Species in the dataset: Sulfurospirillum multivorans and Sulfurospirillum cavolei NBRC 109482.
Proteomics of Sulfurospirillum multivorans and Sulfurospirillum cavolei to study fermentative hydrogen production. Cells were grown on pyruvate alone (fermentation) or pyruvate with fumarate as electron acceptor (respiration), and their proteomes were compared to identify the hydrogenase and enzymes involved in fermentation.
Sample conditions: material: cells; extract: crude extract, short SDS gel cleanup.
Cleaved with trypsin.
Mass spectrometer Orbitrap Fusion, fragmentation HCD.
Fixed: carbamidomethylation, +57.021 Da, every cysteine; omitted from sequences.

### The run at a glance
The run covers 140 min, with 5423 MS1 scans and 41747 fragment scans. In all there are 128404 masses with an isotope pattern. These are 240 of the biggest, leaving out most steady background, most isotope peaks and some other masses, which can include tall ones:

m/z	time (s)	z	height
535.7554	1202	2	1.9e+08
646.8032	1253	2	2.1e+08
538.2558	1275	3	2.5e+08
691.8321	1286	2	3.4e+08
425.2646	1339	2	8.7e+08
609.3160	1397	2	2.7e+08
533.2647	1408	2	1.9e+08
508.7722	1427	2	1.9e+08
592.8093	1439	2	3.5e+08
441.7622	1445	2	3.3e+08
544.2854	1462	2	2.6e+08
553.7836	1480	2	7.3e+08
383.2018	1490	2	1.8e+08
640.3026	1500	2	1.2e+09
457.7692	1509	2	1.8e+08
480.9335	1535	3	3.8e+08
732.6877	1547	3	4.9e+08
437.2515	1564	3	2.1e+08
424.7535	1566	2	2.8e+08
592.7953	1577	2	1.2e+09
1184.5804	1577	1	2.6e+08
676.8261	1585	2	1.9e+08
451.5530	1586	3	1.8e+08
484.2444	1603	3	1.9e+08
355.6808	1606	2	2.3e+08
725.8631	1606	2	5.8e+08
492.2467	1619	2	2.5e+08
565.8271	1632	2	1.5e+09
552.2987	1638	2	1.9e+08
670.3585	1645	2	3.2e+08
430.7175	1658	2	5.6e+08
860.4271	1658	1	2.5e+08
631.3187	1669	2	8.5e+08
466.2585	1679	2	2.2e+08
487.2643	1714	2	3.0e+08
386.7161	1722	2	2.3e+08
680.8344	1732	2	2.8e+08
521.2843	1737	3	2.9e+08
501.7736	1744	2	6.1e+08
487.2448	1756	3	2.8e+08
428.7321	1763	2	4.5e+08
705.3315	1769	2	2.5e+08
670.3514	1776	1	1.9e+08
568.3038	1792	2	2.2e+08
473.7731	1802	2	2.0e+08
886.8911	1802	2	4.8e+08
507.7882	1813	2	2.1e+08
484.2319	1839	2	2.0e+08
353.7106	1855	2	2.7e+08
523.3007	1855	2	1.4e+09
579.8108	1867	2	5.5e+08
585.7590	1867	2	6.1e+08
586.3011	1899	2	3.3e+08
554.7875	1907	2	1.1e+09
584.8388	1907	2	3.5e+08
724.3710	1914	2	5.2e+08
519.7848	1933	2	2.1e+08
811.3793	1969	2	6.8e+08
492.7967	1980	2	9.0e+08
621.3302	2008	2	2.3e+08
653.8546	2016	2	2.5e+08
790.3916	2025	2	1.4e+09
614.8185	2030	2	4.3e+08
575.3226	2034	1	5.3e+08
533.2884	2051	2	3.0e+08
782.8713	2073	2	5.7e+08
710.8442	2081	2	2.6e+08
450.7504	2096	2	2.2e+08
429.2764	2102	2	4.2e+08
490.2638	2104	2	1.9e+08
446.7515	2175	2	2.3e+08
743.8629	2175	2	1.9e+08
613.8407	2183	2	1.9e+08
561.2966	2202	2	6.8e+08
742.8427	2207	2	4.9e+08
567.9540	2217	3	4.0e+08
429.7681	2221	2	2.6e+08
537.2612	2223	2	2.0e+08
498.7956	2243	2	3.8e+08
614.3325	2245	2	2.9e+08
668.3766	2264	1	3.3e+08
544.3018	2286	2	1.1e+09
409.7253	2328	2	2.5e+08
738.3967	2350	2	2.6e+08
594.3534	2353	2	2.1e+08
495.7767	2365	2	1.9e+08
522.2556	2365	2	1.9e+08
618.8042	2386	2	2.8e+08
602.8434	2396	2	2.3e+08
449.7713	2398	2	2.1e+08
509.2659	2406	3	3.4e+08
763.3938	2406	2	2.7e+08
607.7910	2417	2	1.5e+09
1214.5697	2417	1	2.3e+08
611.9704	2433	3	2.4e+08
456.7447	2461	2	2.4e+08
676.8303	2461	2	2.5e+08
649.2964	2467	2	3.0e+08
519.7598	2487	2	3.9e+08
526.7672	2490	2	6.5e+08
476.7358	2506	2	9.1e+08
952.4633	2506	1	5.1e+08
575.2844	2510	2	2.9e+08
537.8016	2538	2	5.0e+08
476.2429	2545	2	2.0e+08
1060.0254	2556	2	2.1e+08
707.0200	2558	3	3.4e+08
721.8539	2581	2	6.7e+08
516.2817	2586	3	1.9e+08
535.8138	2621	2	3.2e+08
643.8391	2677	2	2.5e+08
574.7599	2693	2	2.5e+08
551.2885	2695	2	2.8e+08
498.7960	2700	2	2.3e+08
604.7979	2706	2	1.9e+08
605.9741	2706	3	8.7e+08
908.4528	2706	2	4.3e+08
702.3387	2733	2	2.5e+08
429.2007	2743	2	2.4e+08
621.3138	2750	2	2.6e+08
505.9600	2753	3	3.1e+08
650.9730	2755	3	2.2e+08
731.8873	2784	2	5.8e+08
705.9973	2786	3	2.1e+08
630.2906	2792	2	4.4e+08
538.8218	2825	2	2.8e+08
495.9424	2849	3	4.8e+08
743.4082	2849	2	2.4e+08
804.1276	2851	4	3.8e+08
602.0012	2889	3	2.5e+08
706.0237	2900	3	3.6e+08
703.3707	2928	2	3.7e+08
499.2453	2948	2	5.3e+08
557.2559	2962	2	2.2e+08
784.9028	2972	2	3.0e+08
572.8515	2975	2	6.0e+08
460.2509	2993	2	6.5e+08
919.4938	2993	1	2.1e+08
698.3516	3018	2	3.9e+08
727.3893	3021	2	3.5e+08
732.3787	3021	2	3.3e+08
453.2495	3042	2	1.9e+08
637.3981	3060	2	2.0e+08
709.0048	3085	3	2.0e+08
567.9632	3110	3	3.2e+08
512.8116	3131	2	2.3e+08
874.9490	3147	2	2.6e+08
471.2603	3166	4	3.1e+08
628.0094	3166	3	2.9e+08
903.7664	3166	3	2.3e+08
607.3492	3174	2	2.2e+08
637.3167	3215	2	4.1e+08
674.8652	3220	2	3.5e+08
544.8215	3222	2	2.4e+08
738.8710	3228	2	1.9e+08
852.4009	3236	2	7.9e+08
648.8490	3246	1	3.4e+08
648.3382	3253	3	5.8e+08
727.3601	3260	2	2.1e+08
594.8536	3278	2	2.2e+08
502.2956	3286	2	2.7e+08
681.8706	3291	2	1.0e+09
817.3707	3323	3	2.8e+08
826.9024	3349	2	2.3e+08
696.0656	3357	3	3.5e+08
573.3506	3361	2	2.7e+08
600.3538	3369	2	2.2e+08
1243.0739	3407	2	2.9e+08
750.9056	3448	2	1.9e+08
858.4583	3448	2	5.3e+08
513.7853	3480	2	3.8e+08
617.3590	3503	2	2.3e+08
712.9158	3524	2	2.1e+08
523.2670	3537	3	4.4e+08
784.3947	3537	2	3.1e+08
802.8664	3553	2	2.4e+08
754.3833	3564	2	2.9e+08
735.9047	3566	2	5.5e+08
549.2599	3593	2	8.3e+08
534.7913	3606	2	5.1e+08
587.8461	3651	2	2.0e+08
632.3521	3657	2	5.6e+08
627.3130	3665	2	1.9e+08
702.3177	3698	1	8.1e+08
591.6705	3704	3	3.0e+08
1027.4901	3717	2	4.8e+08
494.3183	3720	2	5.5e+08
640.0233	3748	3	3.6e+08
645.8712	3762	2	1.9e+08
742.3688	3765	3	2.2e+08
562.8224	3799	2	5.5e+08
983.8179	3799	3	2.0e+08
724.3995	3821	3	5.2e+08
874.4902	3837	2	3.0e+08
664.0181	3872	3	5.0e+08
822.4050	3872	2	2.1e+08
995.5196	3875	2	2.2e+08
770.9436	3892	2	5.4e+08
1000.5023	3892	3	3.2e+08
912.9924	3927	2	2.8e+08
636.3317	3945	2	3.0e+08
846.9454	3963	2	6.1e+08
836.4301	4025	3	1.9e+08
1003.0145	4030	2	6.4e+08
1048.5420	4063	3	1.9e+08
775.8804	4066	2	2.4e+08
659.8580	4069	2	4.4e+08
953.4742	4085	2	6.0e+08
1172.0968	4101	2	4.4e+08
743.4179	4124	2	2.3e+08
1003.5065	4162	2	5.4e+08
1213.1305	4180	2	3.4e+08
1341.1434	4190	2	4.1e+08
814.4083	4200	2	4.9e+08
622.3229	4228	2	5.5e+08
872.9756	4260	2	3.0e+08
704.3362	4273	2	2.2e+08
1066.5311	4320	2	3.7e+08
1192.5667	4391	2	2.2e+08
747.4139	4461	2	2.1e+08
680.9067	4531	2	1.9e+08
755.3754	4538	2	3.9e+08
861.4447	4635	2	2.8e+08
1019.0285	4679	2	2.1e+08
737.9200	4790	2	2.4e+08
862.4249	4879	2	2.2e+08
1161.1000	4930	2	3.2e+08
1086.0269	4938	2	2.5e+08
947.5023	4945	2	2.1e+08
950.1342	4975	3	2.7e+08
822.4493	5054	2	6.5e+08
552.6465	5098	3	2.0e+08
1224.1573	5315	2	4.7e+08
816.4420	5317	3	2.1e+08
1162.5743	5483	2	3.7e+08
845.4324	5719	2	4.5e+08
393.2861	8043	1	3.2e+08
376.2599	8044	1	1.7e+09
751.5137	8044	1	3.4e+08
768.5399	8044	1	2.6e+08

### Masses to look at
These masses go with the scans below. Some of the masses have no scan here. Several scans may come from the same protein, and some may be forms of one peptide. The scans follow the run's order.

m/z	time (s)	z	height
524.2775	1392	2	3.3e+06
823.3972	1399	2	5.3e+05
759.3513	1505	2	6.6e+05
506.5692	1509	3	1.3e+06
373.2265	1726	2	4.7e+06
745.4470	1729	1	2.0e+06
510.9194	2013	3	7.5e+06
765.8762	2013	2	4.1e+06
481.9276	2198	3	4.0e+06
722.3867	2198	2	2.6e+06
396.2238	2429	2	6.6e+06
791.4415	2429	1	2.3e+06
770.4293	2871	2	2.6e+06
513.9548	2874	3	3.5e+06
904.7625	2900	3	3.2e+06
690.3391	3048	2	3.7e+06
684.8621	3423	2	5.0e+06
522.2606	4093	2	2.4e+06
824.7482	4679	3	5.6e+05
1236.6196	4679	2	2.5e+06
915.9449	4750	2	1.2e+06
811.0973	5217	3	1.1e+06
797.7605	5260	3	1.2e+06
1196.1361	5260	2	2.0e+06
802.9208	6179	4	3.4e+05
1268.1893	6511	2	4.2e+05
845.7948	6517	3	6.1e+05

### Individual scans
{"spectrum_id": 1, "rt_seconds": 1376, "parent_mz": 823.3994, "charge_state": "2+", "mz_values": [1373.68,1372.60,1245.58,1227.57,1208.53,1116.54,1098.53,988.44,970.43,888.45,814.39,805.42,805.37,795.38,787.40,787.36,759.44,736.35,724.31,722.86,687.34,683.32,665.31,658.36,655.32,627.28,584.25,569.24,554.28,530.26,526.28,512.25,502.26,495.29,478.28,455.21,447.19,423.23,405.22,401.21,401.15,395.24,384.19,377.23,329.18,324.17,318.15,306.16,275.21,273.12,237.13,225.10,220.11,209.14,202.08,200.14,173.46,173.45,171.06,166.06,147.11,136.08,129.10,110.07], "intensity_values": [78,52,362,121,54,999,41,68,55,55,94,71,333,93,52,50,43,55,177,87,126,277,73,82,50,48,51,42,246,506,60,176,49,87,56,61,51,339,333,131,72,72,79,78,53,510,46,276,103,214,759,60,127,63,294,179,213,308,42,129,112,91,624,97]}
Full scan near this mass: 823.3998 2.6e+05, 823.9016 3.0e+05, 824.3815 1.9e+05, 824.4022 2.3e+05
First choice: SNAKEPMTEYGYKK - 0.99
Protein: Transcription elongation factor GreA (greA, A0AA86AJ97)
Annotation:
y1 +K 147.11
y2 +K 275.21
y4 +GY 495.29
y5 +Y 658.36
y6 +E 787.40
y7 +T 888.45
y9 +PM 1116.54
y10 +E 1245.58
y11 +K 1373.68
y11++ 687.34
y12++ +A 722.86
b2 +SN 202.08
b3 +A 273.12
b4 +K 401.21
b5 +E 530.26
b9 988.44
b11 +YG 1208.53
y1-H2O 129.10
y9-H2O 1098.53
y10-H2O 1227.57
b4-NH3 384.19
b5-H2O 512.25
b9-H2O 970.43
a5 502.26
parent-H2O++ 814.39
internal AKE 329.18
immonium Y 136.08

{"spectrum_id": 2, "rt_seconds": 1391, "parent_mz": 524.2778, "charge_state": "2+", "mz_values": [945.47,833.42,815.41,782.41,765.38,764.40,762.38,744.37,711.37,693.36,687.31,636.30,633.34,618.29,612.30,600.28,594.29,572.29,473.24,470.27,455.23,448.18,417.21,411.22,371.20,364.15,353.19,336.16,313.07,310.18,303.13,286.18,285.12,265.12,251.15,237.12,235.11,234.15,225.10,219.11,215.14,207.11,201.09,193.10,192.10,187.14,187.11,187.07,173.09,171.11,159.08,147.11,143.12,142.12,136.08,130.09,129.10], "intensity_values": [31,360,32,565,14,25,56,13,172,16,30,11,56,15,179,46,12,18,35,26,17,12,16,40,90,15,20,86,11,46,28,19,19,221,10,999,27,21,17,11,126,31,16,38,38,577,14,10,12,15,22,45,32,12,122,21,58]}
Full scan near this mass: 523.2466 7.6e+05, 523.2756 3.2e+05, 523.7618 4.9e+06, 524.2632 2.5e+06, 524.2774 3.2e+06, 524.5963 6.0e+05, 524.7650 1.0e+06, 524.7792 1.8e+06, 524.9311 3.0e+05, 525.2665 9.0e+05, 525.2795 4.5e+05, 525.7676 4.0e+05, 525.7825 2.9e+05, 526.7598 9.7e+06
First choice: TIAEYVHSK - 0.99
Protein: Cyclic di-GMP phosphodiesterase (SMUL_2504, A0AA86ANH3)
Annotation:
y1 +K 147.11
y2 +S 234.15
y3 +H 371.20
y4 +V 470.27
y5 +Y 633.34
y6 +E 762.38
y7 +A 833.42
y7++ 417.21
b2 +TI 215.14
b3 +A 286.18
y1-H2O 129.10
y1-NH3 130.09
y3-H2O 353.19
y6-H2O 744.37
y7-H2O 815.41
a2 187.14
internal AEY 364.15
immonium Y 136.08
Probable co-eluting peptide: TYAVSNTYK/2 at m/z 523.76, with b2 265.12, y2 310.18, b3 336.16, y3 411.22, y5 612.30, b6 636.30, y6 711.37, y7 782.41, y8 945.47

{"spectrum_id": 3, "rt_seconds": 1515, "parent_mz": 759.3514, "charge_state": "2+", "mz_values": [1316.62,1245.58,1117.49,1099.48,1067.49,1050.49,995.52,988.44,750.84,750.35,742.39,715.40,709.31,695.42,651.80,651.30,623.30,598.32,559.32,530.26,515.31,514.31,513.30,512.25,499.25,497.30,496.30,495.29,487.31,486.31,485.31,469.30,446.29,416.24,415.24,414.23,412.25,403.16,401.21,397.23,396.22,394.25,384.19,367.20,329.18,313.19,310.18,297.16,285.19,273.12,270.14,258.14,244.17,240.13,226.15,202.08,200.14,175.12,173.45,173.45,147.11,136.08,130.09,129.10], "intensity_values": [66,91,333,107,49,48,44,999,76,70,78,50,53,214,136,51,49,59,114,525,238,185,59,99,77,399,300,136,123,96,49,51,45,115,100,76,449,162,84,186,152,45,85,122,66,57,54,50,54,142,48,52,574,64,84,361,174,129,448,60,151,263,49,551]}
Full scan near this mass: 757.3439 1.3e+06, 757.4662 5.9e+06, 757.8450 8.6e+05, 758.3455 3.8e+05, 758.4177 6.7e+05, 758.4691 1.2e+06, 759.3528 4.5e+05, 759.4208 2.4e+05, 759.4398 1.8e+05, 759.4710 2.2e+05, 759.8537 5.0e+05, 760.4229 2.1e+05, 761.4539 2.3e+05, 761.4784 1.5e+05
Against scan 1, the neutral mass is about 128.10 Da lighter. Shared peaks include scan 1's b2, b3, b4, b5, b9 and y1. Shifted by that mass, divided by the ion's charge: that scan's y4 to 367.20 (y3 here), y10 to 1117.49 (y9 here), y11 to 1245.58 (y10 here), y11++ to 623.30 (y10++ here).
First choice: SNAKEPMTEYGYK - 0.99
Protein: Transcription elongation factor GreA (greA, A0AA86AJ97)
Annotation:
y1 +K 147.11
y2 +Y 310.18
y3 +G 367.20
y9 1117.49
y10 +K 1245.58
y10++ 623.30
y11 +A 1316.62
b2 +SN 202.08
b3 +A 273.12
b4 +K 401.21
b5 +E 530.26
b9 988.44
y1-H2O 129.10
y1-NH3 130.09
y9-H2O 1099.48
b4-NH3 384.19
b5-H2O 512.25
parent-H2O++ 750.35
parent-NH3++ 750.84
internal AKE 329.18
immonium Y 136.08

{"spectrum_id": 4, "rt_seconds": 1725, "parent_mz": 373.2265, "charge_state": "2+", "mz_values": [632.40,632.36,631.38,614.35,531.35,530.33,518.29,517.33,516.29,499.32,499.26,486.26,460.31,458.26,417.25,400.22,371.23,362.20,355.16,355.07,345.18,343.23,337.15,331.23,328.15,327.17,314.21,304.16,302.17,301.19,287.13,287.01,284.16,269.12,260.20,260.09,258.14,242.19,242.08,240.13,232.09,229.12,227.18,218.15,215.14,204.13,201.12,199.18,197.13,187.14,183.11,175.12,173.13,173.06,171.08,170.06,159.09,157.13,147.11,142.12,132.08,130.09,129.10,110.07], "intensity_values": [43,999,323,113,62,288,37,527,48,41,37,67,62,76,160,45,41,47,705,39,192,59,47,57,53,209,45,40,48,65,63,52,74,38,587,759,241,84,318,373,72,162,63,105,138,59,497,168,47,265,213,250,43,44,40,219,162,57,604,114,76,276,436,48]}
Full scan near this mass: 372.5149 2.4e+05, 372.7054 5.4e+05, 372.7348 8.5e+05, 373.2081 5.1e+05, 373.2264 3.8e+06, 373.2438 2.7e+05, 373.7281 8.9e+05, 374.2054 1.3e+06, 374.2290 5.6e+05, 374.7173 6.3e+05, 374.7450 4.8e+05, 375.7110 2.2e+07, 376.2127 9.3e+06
First choice: IDGSLIK - 0.99
Protein: Cyclic di-GMP phosphodiesterase (SMUL_2504, A0AA86ANH3)
Annotation:
y1 +K 147.11
y2 +I 260.20
y4 +SL 460.31
y5 +G 517.33
y6 +D 632.36
b2 +ID 229.12
b5 +GSL 486.26
y1-H2O 129.10
y1-NH3 130.09
y2-H2O 242.19
y5-H2O 499.32
y6-H2O 614.35
b4-H2O 355.16
a2 201.12
a3 258.14
a5 458.26
internal DG 173.06
internal LI-CO 199.18
internal LI 227.18
internal DGS-H2O 242.08
internal DGS 260.09
internal SLI 314.21
internal GSLI 371.23

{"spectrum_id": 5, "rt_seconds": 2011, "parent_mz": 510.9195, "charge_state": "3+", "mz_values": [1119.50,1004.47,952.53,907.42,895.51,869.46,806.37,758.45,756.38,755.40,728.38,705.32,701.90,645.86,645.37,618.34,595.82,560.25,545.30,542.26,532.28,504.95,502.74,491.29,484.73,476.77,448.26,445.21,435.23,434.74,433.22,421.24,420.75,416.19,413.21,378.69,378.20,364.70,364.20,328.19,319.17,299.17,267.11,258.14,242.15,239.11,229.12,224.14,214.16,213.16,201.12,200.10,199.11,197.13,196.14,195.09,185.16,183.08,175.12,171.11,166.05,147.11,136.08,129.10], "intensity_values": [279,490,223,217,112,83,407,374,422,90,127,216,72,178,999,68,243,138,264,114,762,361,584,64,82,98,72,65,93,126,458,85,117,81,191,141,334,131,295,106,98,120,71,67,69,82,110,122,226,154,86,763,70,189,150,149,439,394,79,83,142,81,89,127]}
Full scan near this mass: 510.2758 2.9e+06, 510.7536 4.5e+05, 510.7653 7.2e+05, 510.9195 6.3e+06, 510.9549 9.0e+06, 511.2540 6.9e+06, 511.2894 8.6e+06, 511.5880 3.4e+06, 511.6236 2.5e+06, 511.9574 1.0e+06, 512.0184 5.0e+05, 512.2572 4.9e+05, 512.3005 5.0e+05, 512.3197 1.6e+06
First choice: AQVIDPTTYEHEK - 0.99
Protein: Transcription elongation factor GreA (greA, A0AA86AJ97)
Annotation:
y1 +K 147.11
y3 +HE 413.21
y4 +E 542.26
y5 +Y 705.32
y6 +T 806.37
y7 +T 907.42
y8 +P 1004.47
y8++ 502.74
y9 +D 1119.50
y9++ 560.25
b2 +AQ 200.10
b3 +V 299.17
y1-H2O 129.10
y2-H2O 258.14
y7-H2O++ 445.21
b2-NH3 183.08
internal VID 328.19
immonium Y 136.08
Probable co-eluting peptide: QLVTHGHILVNGSR/3 at m/z 510.96, with y1 175.12, b2 242.15, y3 319.17, y4 433.22, y5 532.28, y6 645.37, y7 758.45, y8 895.51, y9 952.53

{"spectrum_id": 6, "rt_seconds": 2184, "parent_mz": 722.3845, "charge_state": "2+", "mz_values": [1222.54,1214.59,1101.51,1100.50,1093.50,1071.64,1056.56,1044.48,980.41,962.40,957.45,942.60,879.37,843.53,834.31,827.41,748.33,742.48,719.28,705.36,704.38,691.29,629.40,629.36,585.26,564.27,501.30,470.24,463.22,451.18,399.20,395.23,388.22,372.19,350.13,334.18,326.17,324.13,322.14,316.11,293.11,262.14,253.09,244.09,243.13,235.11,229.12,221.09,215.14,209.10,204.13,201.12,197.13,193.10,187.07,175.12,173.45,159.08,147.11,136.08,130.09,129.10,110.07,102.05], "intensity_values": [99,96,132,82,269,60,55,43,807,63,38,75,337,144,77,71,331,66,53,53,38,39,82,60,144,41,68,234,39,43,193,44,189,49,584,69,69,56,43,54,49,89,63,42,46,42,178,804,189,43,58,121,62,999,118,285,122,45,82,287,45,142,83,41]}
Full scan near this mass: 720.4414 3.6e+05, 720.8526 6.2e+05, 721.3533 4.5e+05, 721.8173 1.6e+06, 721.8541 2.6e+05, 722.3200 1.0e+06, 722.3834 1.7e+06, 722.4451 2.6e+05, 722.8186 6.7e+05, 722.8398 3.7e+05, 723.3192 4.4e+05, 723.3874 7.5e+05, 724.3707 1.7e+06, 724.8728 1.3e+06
First choice: GEGEEVTIKLPSGK - 0.90
Protein: Transcription elongation factor GreA (greA, A0AA86AJ97)
Annotation:
y1 +K 147.11
y2 +G 204.13
y4 +PS 388.22
y5 +L 501.30
y6 +K 629.40
y7 +I 742.48
y8 +T 843.53
y9 +V 942.60
y10 +E 1071.64
y12++ +GE 629.36
b2 +GE 187.07
b3 +G 244.09
b10 1056.56
y1-H2O 129.10
y1-NH3 130.09
a2 159.08
immonium E 102.05
Probable co-eluting peptide: GYEITMYDAHDK/2 at m/z 721.82, with b2 221.09, y2 262.14, b3 350.13, y3 399.20, b4 463.22, y4 470.24, b5 564.27, y5 585.26, y6 748.33, y7 879.37, y8 980.41, y9 1093.50, y10 1222.54

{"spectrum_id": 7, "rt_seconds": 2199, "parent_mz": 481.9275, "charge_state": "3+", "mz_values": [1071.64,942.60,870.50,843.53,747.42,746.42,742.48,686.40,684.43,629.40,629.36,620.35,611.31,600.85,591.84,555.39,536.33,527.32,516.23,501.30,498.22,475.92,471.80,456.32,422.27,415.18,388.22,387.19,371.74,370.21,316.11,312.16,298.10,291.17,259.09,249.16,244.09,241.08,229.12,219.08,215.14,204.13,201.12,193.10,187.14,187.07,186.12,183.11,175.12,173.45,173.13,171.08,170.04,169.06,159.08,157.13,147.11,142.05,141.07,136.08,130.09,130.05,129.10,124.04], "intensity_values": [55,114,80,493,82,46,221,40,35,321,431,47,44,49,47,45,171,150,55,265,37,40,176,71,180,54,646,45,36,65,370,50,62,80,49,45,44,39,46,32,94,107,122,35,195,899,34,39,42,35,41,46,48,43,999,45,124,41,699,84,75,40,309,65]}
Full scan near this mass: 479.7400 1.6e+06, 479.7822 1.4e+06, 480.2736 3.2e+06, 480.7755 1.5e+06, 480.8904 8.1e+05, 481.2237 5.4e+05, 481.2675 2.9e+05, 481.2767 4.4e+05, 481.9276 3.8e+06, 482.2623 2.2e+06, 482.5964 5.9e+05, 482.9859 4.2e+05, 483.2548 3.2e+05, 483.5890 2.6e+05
The same neutral mass as scan 6, at another charge and at about the same time. Shared peaks include that scan's y4, y5, y6, y7, y8, y9, y10 and y12++.
First choice: GEGEEVTIKLPSGK - 0.99
Protein: Transcription elongation factor GreA (greA, A0AA86AJ97)
Annotation:
y1 +K 147.11
y2 +G 204.13
y3 +S 291.17
y4 +P 388.22
y5 +L 501.30
y6 +K 629.40
y7 +I 742.48
y7++ 371.74
y8 +T 843.53
y8++ 422.27
y9 +V 942.60
y9++ 471.80
y10 +E 1071.64
y10++ 536.33
y11++ +E 600.85
y12++ +G 629.36
b2 +GE 187.07
b3 +G 244.09
y1-H2O 129.10
y1-NH3 130.09
y2-H2O 186.12
y4-H2O 370.21
y10-H2O++ 527.32
y11-H2O++ 591.84
y12-H2O++ 620.35
b2-H2O 169.06
a2 159.08
parent-H2O+++ 475.92
internal VT-CO 173.13
internal VT-H2O 183.11
internal TI-CO 187.14
internal VT 201.12
internal TI 215.14
internal EV 229.12
internal EE-H2O 241.08
internal EE 259.09
internal EGE-H2O 298.10
internal EGE 316.11
internal GEEV 415.18
internal TIKL 456.32

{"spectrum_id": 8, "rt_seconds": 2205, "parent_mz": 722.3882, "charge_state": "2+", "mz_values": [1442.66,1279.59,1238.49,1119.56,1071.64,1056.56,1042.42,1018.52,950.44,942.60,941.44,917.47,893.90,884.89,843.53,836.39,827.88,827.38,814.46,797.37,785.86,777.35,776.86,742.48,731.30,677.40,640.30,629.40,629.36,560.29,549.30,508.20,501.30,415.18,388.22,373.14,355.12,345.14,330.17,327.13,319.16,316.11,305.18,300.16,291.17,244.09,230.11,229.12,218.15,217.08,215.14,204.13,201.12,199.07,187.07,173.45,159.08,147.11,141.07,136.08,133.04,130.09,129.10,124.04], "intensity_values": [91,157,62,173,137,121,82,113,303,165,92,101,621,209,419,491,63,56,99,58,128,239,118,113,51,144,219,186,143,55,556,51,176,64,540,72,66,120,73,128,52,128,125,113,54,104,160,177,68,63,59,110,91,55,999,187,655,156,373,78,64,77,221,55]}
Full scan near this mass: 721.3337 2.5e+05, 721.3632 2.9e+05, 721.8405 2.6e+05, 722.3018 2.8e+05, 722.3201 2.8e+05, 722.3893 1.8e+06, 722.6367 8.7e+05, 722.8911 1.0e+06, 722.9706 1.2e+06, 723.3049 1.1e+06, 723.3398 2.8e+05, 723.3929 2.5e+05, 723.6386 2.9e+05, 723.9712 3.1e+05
Same neutral mass as scan 7, at another charge and at about the same time. The peaks in common include scan 7's y4, y5, y6, y7, y8, y9, y10 and y12++.
First choice: GEGEEVTIKLPSGK - 0.99
Protein: Transcription elongation factor GreA (greA, A0AA86AJ97)
Annotation:
y1 +K 147.11
y2 +G 204.13
y3 +S 291.17
y4 +P 388.22
y5 +L 501.30
y6 +K 629.40
y7 +I 742.48
y8 +T 843.53
y9 +V 942.60
y10 +E 1071.64
y12++ +GE 629.36
b2 +GE 187.07
b3 +G 244.09
b4 +E 373.14
b10 1056.56
y1-H2O 129.10
y1-NH3 130.09
b4-H2O 355.12
b8-H2O 797.37
a2 159.08
a4 345.14
internal EGE 316.11
internal EVT 330.17
internal GEEV 415.18

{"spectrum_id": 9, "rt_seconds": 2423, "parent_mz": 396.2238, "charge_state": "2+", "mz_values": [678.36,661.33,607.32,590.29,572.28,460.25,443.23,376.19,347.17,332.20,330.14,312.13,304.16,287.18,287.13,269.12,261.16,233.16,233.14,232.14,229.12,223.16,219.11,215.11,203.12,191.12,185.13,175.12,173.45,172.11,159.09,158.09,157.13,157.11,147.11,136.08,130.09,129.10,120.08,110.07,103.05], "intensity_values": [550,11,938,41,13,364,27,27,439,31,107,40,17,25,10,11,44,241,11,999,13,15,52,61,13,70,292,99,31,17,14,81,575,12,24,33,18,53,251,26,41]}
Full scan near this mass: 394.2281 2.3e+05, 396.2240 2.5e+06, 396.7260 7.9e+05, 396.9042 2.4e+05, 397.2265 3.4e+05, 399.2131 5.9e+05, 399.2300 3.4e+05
First choice: LAFIDGR - 0.99
Protein: Transcription elongation factor GreA (greA, A0AA86AJ97)
Annotation:
y1 +R 175.12
y2 +G 232.14
y3 +D 347.17
y4 +I 460.25
y5 +F 607.32
y5++ 304.16
y6 +A 678.36
b2 +LA 185.13
b3 +F 332.20
y1-H2O 157.11
y1-NH3 158.09
y2-NH3 215.11
y3-NH3 330.14
y4-NH3 443.23
y5-NH3 590.29
y6-NH3 661.33
a2 157.13
internal AF-CO 191.12
internal AF 219.11
internal ID 229.12
internal FI-CO 233.16
internal FI 261.16
internal FID 376.19
immonium F 120.08

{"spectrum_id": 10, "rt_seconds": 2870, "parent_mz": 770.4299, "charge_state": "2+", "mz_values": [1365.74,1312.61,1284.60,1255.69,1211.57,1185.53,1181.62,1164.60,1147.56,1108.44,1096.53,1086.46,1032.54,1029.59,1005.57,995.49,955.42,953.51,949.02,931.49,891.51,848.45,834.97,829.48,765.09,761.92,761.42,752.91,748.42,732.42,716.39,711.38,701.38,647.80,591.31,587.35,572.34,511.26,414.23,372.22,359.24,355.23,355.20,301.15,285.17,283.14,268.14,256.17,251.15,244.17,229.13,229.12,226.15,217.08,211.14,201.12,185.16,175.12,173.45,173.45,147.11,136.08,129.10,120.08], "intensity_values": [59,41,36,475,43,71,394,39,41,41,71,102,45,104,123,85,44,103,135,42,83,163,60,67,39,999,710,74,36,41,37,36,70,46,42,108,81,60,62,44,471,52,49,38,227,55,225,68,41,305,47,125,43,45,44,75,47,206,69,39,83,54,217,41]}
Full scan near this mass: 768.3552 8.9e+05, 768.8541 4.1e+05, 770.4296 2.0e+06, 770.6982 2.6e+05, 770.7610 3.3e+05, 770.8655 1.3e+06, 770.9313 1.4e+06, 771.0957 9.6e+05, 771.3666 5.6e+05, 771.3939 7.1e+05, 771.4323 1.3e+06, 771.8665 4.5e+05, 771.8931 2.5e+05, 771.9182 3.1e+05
First choice: QRPETVIELDIAR - 0.99
Protein: Transcription elongation factor GreA (greA, A0AA86AJ97)
Annotation:
y1 +R 175.12
y3 +IA 359.24
y5 +LD 587.35
y6 +E 716.39
y7 +I 829.48
y9 +TV 1029.59
y11 +PE 1255.69
b2 +QR 285.17
b4 +PE 511.26
b6 +TV 711.38
b8 +IE 953.51
b10 +LD 1181.62
b10++ 591.31
b12 +IA 1365.74
y2-NH3 229.13
b2-NH3 268.14
b10-NH3 1164.60
parent-H2O++ 761.42
parent-NH3++ 761.92
internal TV 201.12
Probable co-eluting peptide: LDTDTM[+15.9949]FESLQPK/2 at m/z 770.87, with y1 147.11, b2 229.12, y2 244.17, y3 372.22, y5 572.34, y6 701.38, y7 848.45, y8 995.49, y9 1096.53, y10 1211.57, y11 1312.61

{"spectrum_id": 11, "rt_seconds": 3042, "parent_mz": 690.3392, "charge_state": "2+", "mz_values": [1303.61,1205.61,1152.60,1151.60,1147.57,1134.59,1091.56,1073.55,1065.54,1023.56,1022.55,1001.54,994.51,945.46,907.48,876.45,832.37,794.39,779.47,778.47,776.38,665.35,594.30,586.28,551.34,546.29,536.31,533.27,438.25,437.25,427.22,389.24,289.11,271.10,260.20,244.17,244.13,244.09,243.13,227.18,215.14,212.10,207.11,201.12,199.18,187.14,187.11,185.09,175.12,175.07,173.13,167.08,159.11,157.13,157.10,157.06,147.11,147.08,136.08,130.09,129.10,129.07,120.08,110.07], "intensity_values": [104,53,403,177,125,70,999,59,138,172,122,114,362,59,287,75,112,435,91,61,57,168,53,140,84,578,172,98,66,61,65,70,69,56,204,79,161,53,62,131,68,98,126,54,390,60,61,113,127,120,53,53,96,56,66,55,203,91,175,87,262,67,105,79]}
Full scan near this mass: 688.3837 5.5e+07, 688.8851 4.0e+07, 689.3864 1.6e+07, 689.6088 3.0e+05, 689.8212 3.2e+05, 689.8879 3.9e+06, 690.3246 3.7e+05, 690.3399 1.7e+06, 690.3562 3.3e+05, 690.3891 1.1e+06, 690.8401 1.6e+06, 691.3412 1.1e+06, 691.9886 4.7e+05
First choice: SSNPSIEEFELK - 0.99
Protein: O-acetylhomoserine aminocarboxypropyltransferase (SMUL_3094, A0AA86AR99)
Annotation:
y1 +K 147.11
y2 +L 260.20
y3 +E 389.24
y4 +F 536.31
y5 +E 665.35
y6 +E 794.39
y7 +I 907.48
y8 +S 994.51
y9 +P 1091.56
y9++ 546.29
y10 +N 1205.61
b2 +SS 175.07
b3 +N 289.11
b6 +PSI 586.28
y1-H2O 129.10
y1-NH3 130.09
y6-H2O 776.38
y9-H2O 1073.55
y10-H2O++ 594.30
b2-H2O 157.06
b3-H2O 271.10
a2 147.08
internal PS-CO 157.10
internal PS-H2O 167.08
internal SI-CO 173.13
internal PS 185.09
internal SI 201.12
internal NP 212.10
internal IE-CO 215.14
internal IE 243.13
internal PSIE 427.22
immonium F 120.08

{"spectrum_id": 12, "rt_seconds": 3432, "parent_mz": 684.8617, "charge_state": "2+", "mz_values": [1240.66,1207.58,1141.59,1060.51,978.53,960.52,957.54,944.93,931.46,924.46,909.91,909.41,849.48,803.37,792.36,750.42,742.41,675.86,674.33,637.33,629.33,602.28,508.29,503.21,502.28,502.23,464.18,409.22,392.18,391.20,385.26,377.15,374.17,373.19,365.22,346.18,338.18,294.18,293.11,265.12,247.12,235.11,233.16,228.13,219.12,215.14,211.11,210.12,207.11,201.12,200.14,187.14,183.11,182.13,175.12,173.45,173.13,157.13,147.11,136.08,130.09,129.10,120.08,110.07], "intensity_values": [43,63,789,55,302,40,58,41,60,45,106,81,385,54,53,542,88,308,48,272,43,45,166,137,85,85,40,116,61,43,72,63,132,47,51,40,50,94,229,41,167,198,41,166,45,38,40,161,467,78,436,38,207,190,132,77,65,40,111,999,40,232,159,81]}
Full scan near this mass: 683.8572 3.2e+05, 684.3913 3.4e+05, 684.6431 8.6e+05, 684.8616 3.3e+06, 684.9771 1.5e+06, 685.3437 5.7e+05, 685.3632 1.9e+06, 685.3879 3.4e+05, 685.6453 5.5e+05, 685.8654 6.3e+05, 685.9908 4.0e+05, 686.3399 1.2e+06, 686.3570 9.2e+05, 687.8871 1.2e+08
First choice: QVYEVLEVAYR - 0.99
Protein: Transcription elongation factor GreA (greA, A0AA86AJ97)
Annotation:
y1 +R 175.12
y2 +Y 338.18
y3 +A 409.22
y4 +V 508.29
y5 +E 637.33
y6 +L 750.42
y7 +V 849.48
y8 +E 978.53
y9 +Y 1141.59
y10 +V 1240.66
b2 +QV 228.13
b3 +Y 391.20
b2-H2O 210.12
b2-NH3 211.11
b3-H2O 373.19
b3-NH3 374.17
b4-H2O 502.23
b4-NH3 503.21
b5-NH3 602.28
a2 200.14
parent-H2O++ 675.86
internal AY-CO 207.11
internal AY 235.11
internal YE-CO 265.12
internal YE 293.11
internal VYE 392.18
immonium Y 136.08

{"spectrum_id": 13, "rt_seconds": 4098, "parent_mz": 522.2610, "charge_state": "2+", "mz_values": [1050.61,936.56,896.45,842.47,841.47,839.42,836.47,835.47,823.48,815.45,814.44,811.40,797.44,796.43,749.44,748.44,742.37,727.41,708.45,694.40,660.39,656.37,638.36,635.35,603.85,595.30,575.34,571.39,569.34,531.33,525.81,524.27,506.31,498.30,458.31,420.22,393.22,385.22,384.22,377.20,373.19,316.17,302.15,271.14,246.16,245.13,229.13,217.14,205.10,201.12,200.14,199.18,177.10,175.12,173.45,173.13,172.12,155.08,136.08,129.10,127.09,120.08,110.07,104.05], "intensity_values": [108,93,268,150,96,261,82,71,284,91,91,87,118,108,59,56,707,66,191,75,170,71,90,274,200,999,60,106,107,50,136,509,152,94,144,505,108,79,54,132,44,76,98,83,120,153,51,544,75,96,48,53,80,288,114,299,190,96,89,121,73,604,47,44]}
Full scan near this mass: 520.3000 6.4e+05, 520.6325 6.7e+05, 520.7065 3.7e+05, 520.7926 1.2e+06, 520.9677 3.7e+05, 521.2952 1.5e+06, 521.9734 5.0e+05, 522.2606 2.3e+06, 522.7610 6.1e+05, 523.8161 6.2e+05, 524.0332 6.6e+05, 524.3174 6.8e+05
First choice: FGPFAFMAR - 0.99
Protein: O-acetylhomoserine aminocarboxypropyltransferase (SMUL_3094, A0AA86AR99)
Annotation:
y1 +R 175.12
y2 +A 246.16
y3 +M 377.20
y4 +F 524.27
y5 +A 595.30
y6 +F 742.37
y7 +P 839.42
y7++ 420.22
y8 +G 896.45
b2 +FG 205.10
b3 +P 302.15
y2-NH3 229.13
a2 177.10
internal GP-CO 127.09
internal GP 155.08
internal PFA 316.17
internal GPFA 373.19
immonium M 104.05
immonium F 120.08
Probable co-eluting peptide: MLLGVNIDHIAVLR/3 at m/z 521.97, with b2 245.13, y4 458.31, y5 571.39, y6 708.45, y7 823.48, y8 936.56, y9 1050.61

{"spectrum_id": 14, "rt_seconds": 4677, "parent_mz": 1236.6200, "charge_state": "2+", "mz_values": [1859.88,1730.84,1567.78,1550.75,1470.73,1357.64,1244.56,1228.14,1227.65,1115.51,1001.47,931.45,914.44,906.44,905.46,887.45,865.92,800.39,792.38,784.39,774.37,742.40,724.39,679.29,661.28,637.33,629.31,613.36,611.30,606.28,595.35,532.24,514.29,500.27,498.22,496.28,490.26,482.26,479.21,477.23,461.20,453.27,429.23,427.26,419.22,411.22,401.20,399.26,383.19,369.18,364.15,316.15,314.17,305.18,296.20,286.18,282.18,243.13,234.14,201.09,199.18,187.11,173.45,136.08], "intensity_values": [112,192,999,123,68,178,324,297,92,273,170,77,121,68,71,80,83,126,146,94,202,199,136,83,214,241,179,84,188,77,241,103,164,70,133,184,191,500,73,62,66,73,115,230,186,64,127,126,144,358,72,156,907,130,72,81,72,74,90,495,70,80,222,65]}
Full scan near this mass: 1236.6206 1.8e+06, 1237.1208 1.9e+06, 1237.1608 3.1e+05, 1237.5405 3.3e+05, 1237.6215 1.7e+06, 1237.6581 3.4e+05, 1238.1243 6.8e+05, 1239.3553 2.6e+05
First choice: AEIISVEYPLLENSNYFANASK - 0.99
Protein: O-acetylhomoserine aminocarboxypropyltransferase (SMUL_3094, A0AA86AR99)
Annotation:
y2 +SK 234.14
y3 +A 305.18
y4 +N 419.22
y5 +A 490.26
y6 +F 637.33
y7 +Y 800.39
y8 +N 914.44
y9 +S 1001.47
y10 +N 1115.51
y11 +E 1244.56
y12 +L 1357.64
y13 +L 1470.73
y14 +P 1567.78
y14++ 784.39
y15 +Y 1730.84
y15++ 865.92
y16 +E 1859.88
b2 +AE 201.09
b3 +I 314.17
b4 +I 427.26
b5 +S 514.29
b6 +V 613.36
b7 +E 742.40
b8 +Y 905.46
y14-NH3 1550.75
b5-H2O 496.28
b6-H2O 595.35
b7-H2O 724.39
b8-H2O 887.45
a3 286.18
a4 399.26
internal SV 187.11
internal EI 243.13
internal SVE 316.15
internal ISVE 429.23
internal PLLE 453.27
internal SVEY 479.21
immonium Y 136.08

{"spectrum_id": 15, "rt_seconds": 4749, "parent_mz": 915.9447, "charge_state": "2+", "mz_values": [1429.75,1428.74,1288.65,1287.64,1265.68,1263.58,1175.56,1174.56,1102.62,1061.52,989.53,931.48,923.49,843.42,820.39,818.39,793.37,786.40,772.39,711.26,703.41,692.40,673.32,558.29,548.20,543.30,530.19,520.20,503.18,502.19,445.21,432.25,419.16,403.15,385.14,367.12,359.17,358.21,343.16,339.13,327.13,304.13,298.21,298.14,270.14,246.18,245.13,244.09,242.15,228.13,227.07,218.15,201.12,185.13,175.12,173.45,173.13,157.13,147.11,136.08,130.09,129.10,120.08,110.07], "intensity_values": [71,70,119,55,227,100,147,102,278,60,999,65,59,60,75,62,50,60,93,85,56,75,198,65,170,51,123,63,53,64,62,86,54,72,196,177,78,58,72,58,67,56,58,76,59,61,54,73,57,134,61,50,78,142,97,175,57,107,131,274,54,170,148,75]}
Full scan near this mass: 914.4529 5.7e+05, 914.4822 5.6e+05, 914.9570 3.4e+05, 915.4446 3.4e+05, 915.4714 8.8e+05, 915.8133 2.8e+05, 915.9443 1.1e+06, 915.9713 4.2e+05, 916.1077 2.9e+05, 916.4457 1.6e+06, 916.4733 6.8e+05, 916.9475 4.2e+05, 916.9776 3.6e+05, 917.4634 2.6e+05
First choice: EDGTYYLPAEFLDVAK - 0.99
Protein: Cyclic di-GMP phosphodiesterase (SMUL_2504, A0AA86ANH3)
Annotation:
y1 +K 147.11
y2 +A 218.15
y4 +DV 432.25
y6 +FL 692.40
y9 +PAE 989.53
y10 +L 1102.62
y11 +Y 1265.68
y12 +Y 1428.74
b4 403.15
y1-H2O 129.10
y1-NH3 130.09
y2-NH3 201.12
y10-NH3++ 543.30
b2-H2O 227.07
b4-H2O 385.14
b5-H2O 548.20
b6-H2O 711.26
internal PAE 298.14
internal YY 327.13
internal PAEF 445.21
internal PAEFL 558.29
internal PAEFLD 673.32
immonium F 120.08
immonium Y 136.08
y12 13C 1429.75

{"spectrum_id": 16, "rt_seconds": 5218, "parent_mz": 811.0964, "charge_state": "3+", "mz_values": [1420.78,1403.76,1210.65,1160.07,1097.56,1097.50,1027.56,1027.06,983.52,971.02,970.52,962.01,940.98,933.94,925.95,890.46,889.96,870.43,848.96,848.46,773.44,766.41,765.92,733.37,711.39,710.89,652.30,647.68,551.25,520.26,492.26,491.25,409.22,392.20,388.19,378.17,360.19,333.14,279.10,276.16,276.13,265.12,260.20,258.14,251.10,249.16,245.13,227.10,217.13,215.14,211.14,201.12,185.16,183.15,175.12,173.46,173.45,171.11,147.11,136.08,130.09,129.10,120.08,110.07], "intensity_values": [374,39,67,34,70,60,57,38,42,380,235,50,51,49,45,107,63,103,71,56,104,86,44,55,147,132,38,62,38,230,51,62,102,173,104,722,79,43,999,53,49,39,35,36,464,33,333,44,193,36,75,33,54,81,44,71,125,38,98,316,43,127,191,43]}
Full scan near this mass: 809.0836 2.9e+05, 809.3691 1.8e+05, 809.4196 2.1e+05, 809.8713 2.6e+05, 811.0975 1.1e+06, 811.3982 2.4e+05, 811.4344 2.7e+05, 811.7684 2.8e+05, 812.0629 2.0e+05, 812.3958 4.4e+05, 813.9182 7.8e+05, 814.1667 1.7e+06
First choice: DYVIPFFQPILNLHTNEIEK via the M+1 peak - 0.99
Protein: Cyclic di-GMP phosphodiesterase (SMUL_2504, A0AA86ANH3)
Annotation:
y1 +K 147.11
y2 +E 276.16
y6 733.37
y7 +H 870.43
y8 +L 983.52
y8++ 492.26
y9 +N 1097.56
y10 +L 1210.65
y12 +PI 1420.78
y12++ 710.89
y14++ +FQ 848.46
y16++ +PF 970.52
y17++ +I 1027.06
b2 +DY 279.10
b3 +V 378.17
b4 +I 491.25
y1-H2O 129.10
y1-NH3 130.09
y2-H2O 258.14
y12-NH3 1403.76
y13-H2O++ 765.92
y13-NH3++ 766.41
y16-NH3++ 962.01
a2 251.10
internal IP-CO 183.15
internal IP 211.14
internal PF-CO 217.13
internal PF 245.13
internal FQ 276.13
internal PFF 392.20
internal PFFQ 520.26
immonium H 110.07
immonium F 120.08
immonium Y 136.08
y12++ 13C 711.39
y14++ 13C 848.96
y16++ 13C 971.02
y17++ 13C 1027.56

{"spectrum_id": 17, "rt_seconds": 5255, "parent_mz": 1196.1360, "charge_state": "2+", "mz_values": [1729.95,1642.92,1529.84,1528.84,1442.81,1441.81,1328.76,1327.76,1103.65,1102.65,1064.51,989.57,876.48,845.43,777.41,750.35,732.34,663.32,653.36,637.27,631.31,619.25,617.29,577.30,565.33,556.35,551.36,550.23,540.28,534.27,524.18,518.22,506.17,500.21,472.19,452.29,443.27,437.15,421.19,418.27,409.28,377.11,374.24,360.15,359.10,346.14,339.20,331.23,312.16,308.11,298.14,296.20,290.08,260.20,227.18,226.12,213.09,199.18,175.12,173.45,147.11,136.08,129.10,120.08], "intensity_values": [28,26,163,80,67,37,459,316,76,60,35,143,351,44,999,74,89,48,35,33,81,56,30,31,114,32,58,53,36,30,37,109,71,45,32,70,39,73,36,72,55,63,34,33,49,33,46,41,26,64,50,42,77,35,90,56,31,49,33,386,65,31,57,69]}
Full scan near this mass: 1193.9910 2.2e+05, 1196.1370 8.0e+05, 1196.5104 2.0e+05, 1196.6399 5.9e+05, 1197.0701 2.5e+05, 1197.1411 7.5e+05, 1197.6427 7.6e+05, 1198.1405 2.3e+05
First choice: LLFCESISNPQLIVPDFSAIK - 0.99
Protein: O-acetylhomoserine aminocarboxypropyltransferase (SMUL_3094, A0AA86AR99)
Annotation:
y1 +K 147.11
y2 +I 260.20
y3 +A 331.23
y4 +S 418.27
y5 +F 565.33
y7 +PD 777.41
y8 +V 876.48
y9 +I 989.57
y10 +L 1102.65
y12 +PQ 1327.76
y13 +N 1441.81
y14 +S 1528.84
b2 +LL 227.18
b3 +F 374.24
b4 +C 534.27
b5 +E 663.32
b6 +S 750.35
b9 +ISN 1064.51
y1-H2O 129.10
b6-H2O 732.34
b7-H2O 845.43
a2 199.18
internal PD 213.09
internal PQ 226.12
internal CE 290.08
internal FC 308.11
internal VPD 312.16
internal PQL 339.20
internal CES-H2O 359.10
internal PDF 360.15
internal CES 377.11
internal LFC 421.19
internal FCE 437.15
internal PQLI 452.29
internal PDFSA 518.22
internal FCES 524.18
internal LFCE 550.23
internal PQLIV 551.36
internal PDFSAI 631.31
immonium F 120.08
y10 13C 1103.65
y12 13C 1328.76

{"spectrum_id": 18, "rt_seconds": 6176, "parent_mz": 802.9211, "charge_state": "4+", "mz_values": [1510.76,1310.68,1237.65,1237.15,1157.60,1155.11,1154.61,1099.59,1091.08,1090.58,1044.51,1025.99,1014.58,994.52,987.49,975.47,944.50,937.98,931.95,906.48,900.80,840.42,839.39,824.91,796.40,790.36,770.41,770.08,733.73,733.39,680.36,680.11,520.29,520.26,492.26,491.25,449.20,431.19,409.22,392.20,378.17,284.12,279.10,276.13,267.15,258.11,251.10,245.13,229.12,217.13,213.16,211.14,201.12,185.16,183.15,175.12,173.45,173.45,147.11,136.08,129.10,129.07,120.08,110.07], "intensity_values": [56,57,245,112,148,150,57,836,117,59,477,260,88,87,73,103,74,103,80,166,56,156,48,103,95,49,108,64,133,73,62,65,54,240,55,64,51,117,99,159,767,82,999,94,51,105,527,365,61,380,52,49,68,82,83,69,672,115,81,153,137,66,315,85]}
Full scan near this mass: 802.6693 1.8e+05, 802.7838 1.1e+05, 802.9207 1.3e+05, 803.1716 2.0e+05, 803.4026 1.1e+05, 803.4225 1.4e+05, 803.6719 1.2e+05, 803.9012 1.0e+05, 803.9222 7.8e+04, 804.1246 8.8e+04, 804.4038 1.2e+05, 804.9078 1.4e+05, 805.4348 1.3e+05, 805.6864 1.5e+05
First choice: DYVIPFFQPILNLHTNEIEKFETLMR via the M+1 peak - 0.90
Protein: Cyclic di-GMP phosphodiesterase (SMUL_2504, A0AA86ANH3)
Annotation:
y1 +R 175.12
y4 +TLM 520.29
y6 +FE 796.40
y12 1510.76
y15++ +NLH 937.98
y16++ +L 994.52
y18++ +PI 1099.59
y18+++ 733.39
y20++ +FQ 1237.15
y21++ +F 1310.68
y22+++ +P 906.48
b2 +DY 279.10
b3 +V 378.17
b4 +I 491.25
y18-H2O++ 1090.58
y18-NH3++ 1091.08
y19-H2O++ 1154.61
y19-NH3++ 1155.11
a2 251.10
internal IP-CO 183.15
internal VI-CO 185.16
internal IP 211.14
internal VI 213.16
internal PF-CO 217.13
internal PF 245.13
internal FQ 276.13
internal PFF 392.20
internal PFFQ 520.26
immonium H 110.07
immonium F 120.08
immonium Y 136.08
y18+++ 13C 733.73
y20++ 13C 1237.65

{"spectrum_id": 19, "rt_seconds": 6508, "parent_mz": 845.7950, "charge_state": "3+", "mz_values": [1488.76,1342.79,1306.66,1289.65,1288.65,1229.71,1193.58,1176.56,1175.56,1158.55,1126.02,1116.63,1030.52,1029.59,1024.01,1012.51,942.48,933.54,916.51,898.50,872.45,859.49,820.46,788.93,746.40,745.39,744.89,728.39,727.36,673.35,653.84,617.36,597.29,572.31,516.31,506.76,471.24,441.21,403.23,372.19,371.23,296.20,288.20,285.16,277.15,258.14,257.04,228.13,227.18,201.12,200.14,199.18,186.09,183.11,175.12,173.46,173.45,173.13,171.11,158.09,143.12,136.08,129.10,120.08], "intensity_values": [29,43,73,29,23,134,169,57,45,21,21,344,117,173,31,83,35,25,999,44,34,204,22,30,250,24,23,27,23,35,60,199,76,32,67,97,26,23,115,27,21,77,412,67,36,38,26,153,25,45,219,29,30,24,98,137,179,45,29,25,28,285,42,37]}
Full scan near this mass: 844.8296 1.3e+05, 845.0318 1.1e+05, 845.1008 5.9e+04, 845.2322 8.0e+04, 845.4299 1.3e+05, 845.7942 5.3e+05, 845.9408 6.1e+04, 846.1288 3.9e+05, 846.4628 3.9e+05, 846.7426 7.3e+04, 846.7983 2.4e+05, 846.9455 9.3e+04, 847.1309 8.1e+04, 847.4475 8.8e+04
First choice: NLGSSLTAQSAYLLSLGLETLDLR - 0.99
Protein: O-acetylhomoserine aminocarboxypropyltransferase (SMUL_3094, A0AA86AR99)
Annotation:
y1 +R 175.12
y2 +L 288.20
y3 +D 403.23
y4 +L 516.31
y5 +T 617.36
y6 +E 746.40
y7 +L 859.49
y8 +G 916.51
y9 +L 1029.59
y10 +S 1116.63
y11 +L 1229.71
y12 +L 1342.79
b2 +NL 228.13
b3 +G 285.16
b4 +S 372.19
b6 +SL 572.31
b7 +T 673.35
b9 +AQ 872.45
b11 +SA 1030.52
b12 +Y 1193.58
b13 +L 1306.66
y1-NH3 158.09
y6-H2O 728.39
y8-H2O 898.50
b5-H2O 441.21
b8-NH3 727.36
b11-H2O 1012.51
b12-H2O 1175.56
b12-NH3 1176.56
b13-H2O 1288.65
b13-NH3 1289.65
b15-H2O 1488.76
a2 200.14
internal LG-CO 143.12
internal LG 171.11
internal SL-CO 173.13
internal SL-H2O 183.11
internal LL-CO 199.18
internal SL 201.12
internal LL 227.18
internal LGS 258.14
internal YL 277.15
internal LSLG 371.23
immonium Y 136.08

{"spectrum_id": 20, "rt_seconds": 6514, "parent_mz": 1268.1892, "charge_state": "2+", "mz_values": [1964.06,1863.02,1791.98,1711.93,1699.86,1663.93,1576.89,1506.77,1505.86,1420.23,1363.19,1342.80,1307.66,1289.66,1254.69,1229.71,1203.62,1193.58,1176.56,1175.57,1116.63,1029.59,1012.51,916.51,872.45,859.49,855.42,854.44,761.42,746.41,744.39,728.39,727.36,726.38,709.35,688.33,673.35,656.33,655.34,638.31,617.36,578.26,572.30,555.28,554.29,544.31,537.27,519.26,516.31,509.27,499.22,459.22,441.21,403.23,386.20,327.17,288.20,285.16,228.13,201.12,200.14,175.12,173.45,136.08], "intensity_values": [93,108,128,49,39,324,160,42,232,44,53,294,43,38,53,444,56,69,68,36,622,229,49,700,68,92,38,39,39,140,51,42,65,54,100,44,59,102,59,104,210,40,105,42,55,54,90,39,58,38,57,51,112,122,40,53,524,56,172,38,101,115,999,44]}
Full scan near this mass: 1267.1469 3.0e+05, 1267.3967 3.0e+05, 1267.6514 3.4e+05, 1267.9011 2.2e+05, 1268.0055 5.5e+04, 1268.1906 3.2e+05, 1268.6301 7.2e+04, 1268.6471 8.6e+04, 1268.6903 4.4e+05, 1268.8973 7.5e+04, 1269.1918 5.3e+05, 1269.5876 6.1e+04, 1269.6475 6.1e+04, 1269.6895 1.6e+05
The same neutral mass as scan 19, at another charge and at about the same time. Recurring here: that scan's y5, y6, y7, y8, y9, y10, y11 and y12.
First choice: NLGSSLTAQSAYLLSLGLETLDLR - 0.99
Protein: O-acetylhomoserine aminocarboxypropyltransferase (SMUL_3094, A0AA86AR99)
Annotation:
y1 +R 175.12
y2 +L 288.20
y3 +D 403.23
y4 +L 516.31
y5 +T 617.36
y6 +E 746.41
y7 +L 859.49
y8 +G 916.51
y9 +L 1029.59
y10 +S 1116.63
y11 +L 1229.71
y12 +L 1342.80
y13 +Y 1505.86
y14 +A 1576.89
y15 +S 1663.93
y16 +Q 1791.98
y17 +A 1863.02
y18 +T 1964.06
b2 +NL 228.13
b3 +G 285.16
b5 +SS 459.22
b6 +L 572.30
b7 +T 673.35
b8 +A 744.39
b9 +Q 872.45
b12 +SAY 1193.58
b15 +LLS 1506.77
y3-NH3 386.20
y6-H2O 728.39
b5-H2O 441.21
b6-H2O 554.29
b6-NH3 555.28
b7-H2O 655.34
b7-NH3 656.33
b8-H2O 726.38
b8-NH3 727.36
b9-H2O 854.44
b9-NH3 855.42
b11-H2O 1012.51
b12-H2O 1175.57
b12-NH3 1176.56
a2 200.14
a6 544.31
internal SL 201.12
immonium Y 136.08

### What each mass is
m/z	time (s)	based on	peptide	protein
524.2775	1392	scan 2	TIAEYVHSK	Cyclic di-GMP phosphodiesterase (A0AA86ANH3)
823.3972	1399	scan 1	SNAKEPMTEYGYKK	greA
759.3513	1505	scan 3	SNAKEPMTEYGYK	greA
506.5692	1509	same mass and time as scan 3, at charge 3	SNAKEPMTEYGYK	greA
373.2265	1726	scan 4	IDGSLIK	Cyclic di-GMP phosphodiesterase (A0AA86ANH3)
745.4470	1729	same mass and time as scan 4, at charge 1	IDGSLIK	Cyclic di-GMP phosphodiesterase (A0AA86ANH3)
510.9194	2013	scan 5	AQVIDPTTYEHEK	greA
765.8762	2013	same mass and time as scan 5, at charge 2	AQVIDPTTYEHEK	greA
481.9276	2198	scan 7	GEGEEVTIKLPSGK	greA
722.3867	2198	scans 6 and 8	GEGEEVTIKLPSGK	greA
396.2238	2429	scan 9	LAFIDGR	greA
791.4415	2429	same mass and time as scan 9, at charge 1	LAFIDGR	greA
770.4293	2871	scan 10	QRPETVIELDIAR	greA
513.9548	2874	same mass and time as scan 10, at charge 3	QRPETVIELDIAR	greA
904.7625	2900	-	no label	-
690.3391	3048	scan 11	SSNPSIEEFELK	O-acetylhomoserine aminocarboxypropyltransferase (A0AA86AR99)
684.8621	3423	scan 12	QVYEVLEVAYR	greA
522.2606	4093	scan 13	FGPFAFMAR	O-acetylhomoserine aminocarboxypropyltransferase (A0AA86AR99)
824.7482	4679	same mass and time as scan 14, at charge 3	AEIISVEYPLLENSNYFANASK	O-acetylhomoserine aminocarboxypropyltransferase (A0AA86AR99)
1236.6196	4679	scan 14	AEIISVEYPLLENSNYFANASK	O-acetylhomoserine aminocarboxypropyltransferase (A0AA86AR99)
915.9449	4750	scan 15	EDGTYYLPAEFLDVAK	Cyclic di-GMP phosphodiesterase (A0AA86ANH3)
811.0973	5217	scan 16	DYVIPFFQPILNLHTNEIEK via the M+1 peak	Cyclic di-GMP phosphodiesterase (A0AA86ANH3)
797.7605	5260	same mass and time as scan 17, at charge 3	LLFCESISNPQLIVPDFSAIK	O-acetylhomoserine aminocarboxypropyltransferase (A0AA86AR99)
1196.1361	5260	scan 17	LLFCESISNPQLIVPDFSAIK	O-acetylhomoserine aminocarboxypropyltransferase (A0AA86AR99)
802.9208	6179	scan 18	DYVIPFFQPILNLHTNEIEKFETLMR via the M+1 peak	Cyclic di-GMP phosphodiesterase (A0AA86ANH3)
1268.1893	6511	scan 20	NLGSSLTAQSAYLLSLGLETLDLR	O-acetylhomoserine aminocarboxypropyltransferase (A0AA86AR99)
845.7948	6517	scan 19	NLGSSLTAQSAYLLSLGLETLDLR	O-acetylhomoserine aminocarboxypropyltransferase (A0AA86AR99)

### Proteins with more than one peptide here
- Scans 1, 3, 5, 6, 7, 8, 9, 10 and 12: 7 peptides of Transcription elongation factor GreA (greA, A0AA86AJ97). These scans cover residues 2-15, 27-39, 57-63, 74-86 and 135-159 of its 165 residues.
- Scans 2, 4, 15, 16 and 18: 5 peptides of Cyclic di-GMP phosphodiesterase (SMUL_2504, A0AA86ANH3). These scans cover residues 245-270, 274-289, 402-408 and 434-442 of its 472 residues.
- Scans 11, 13, 14, 17, 19 and 20: 5 peptides of O-acetylhomoserine aminocarboxypropyltransferase (SMUL_3094, A0AA86AR99). These scans cover residues 55-66, 146-166, 238-246, 254-277 and 296-317 of its 406 residues.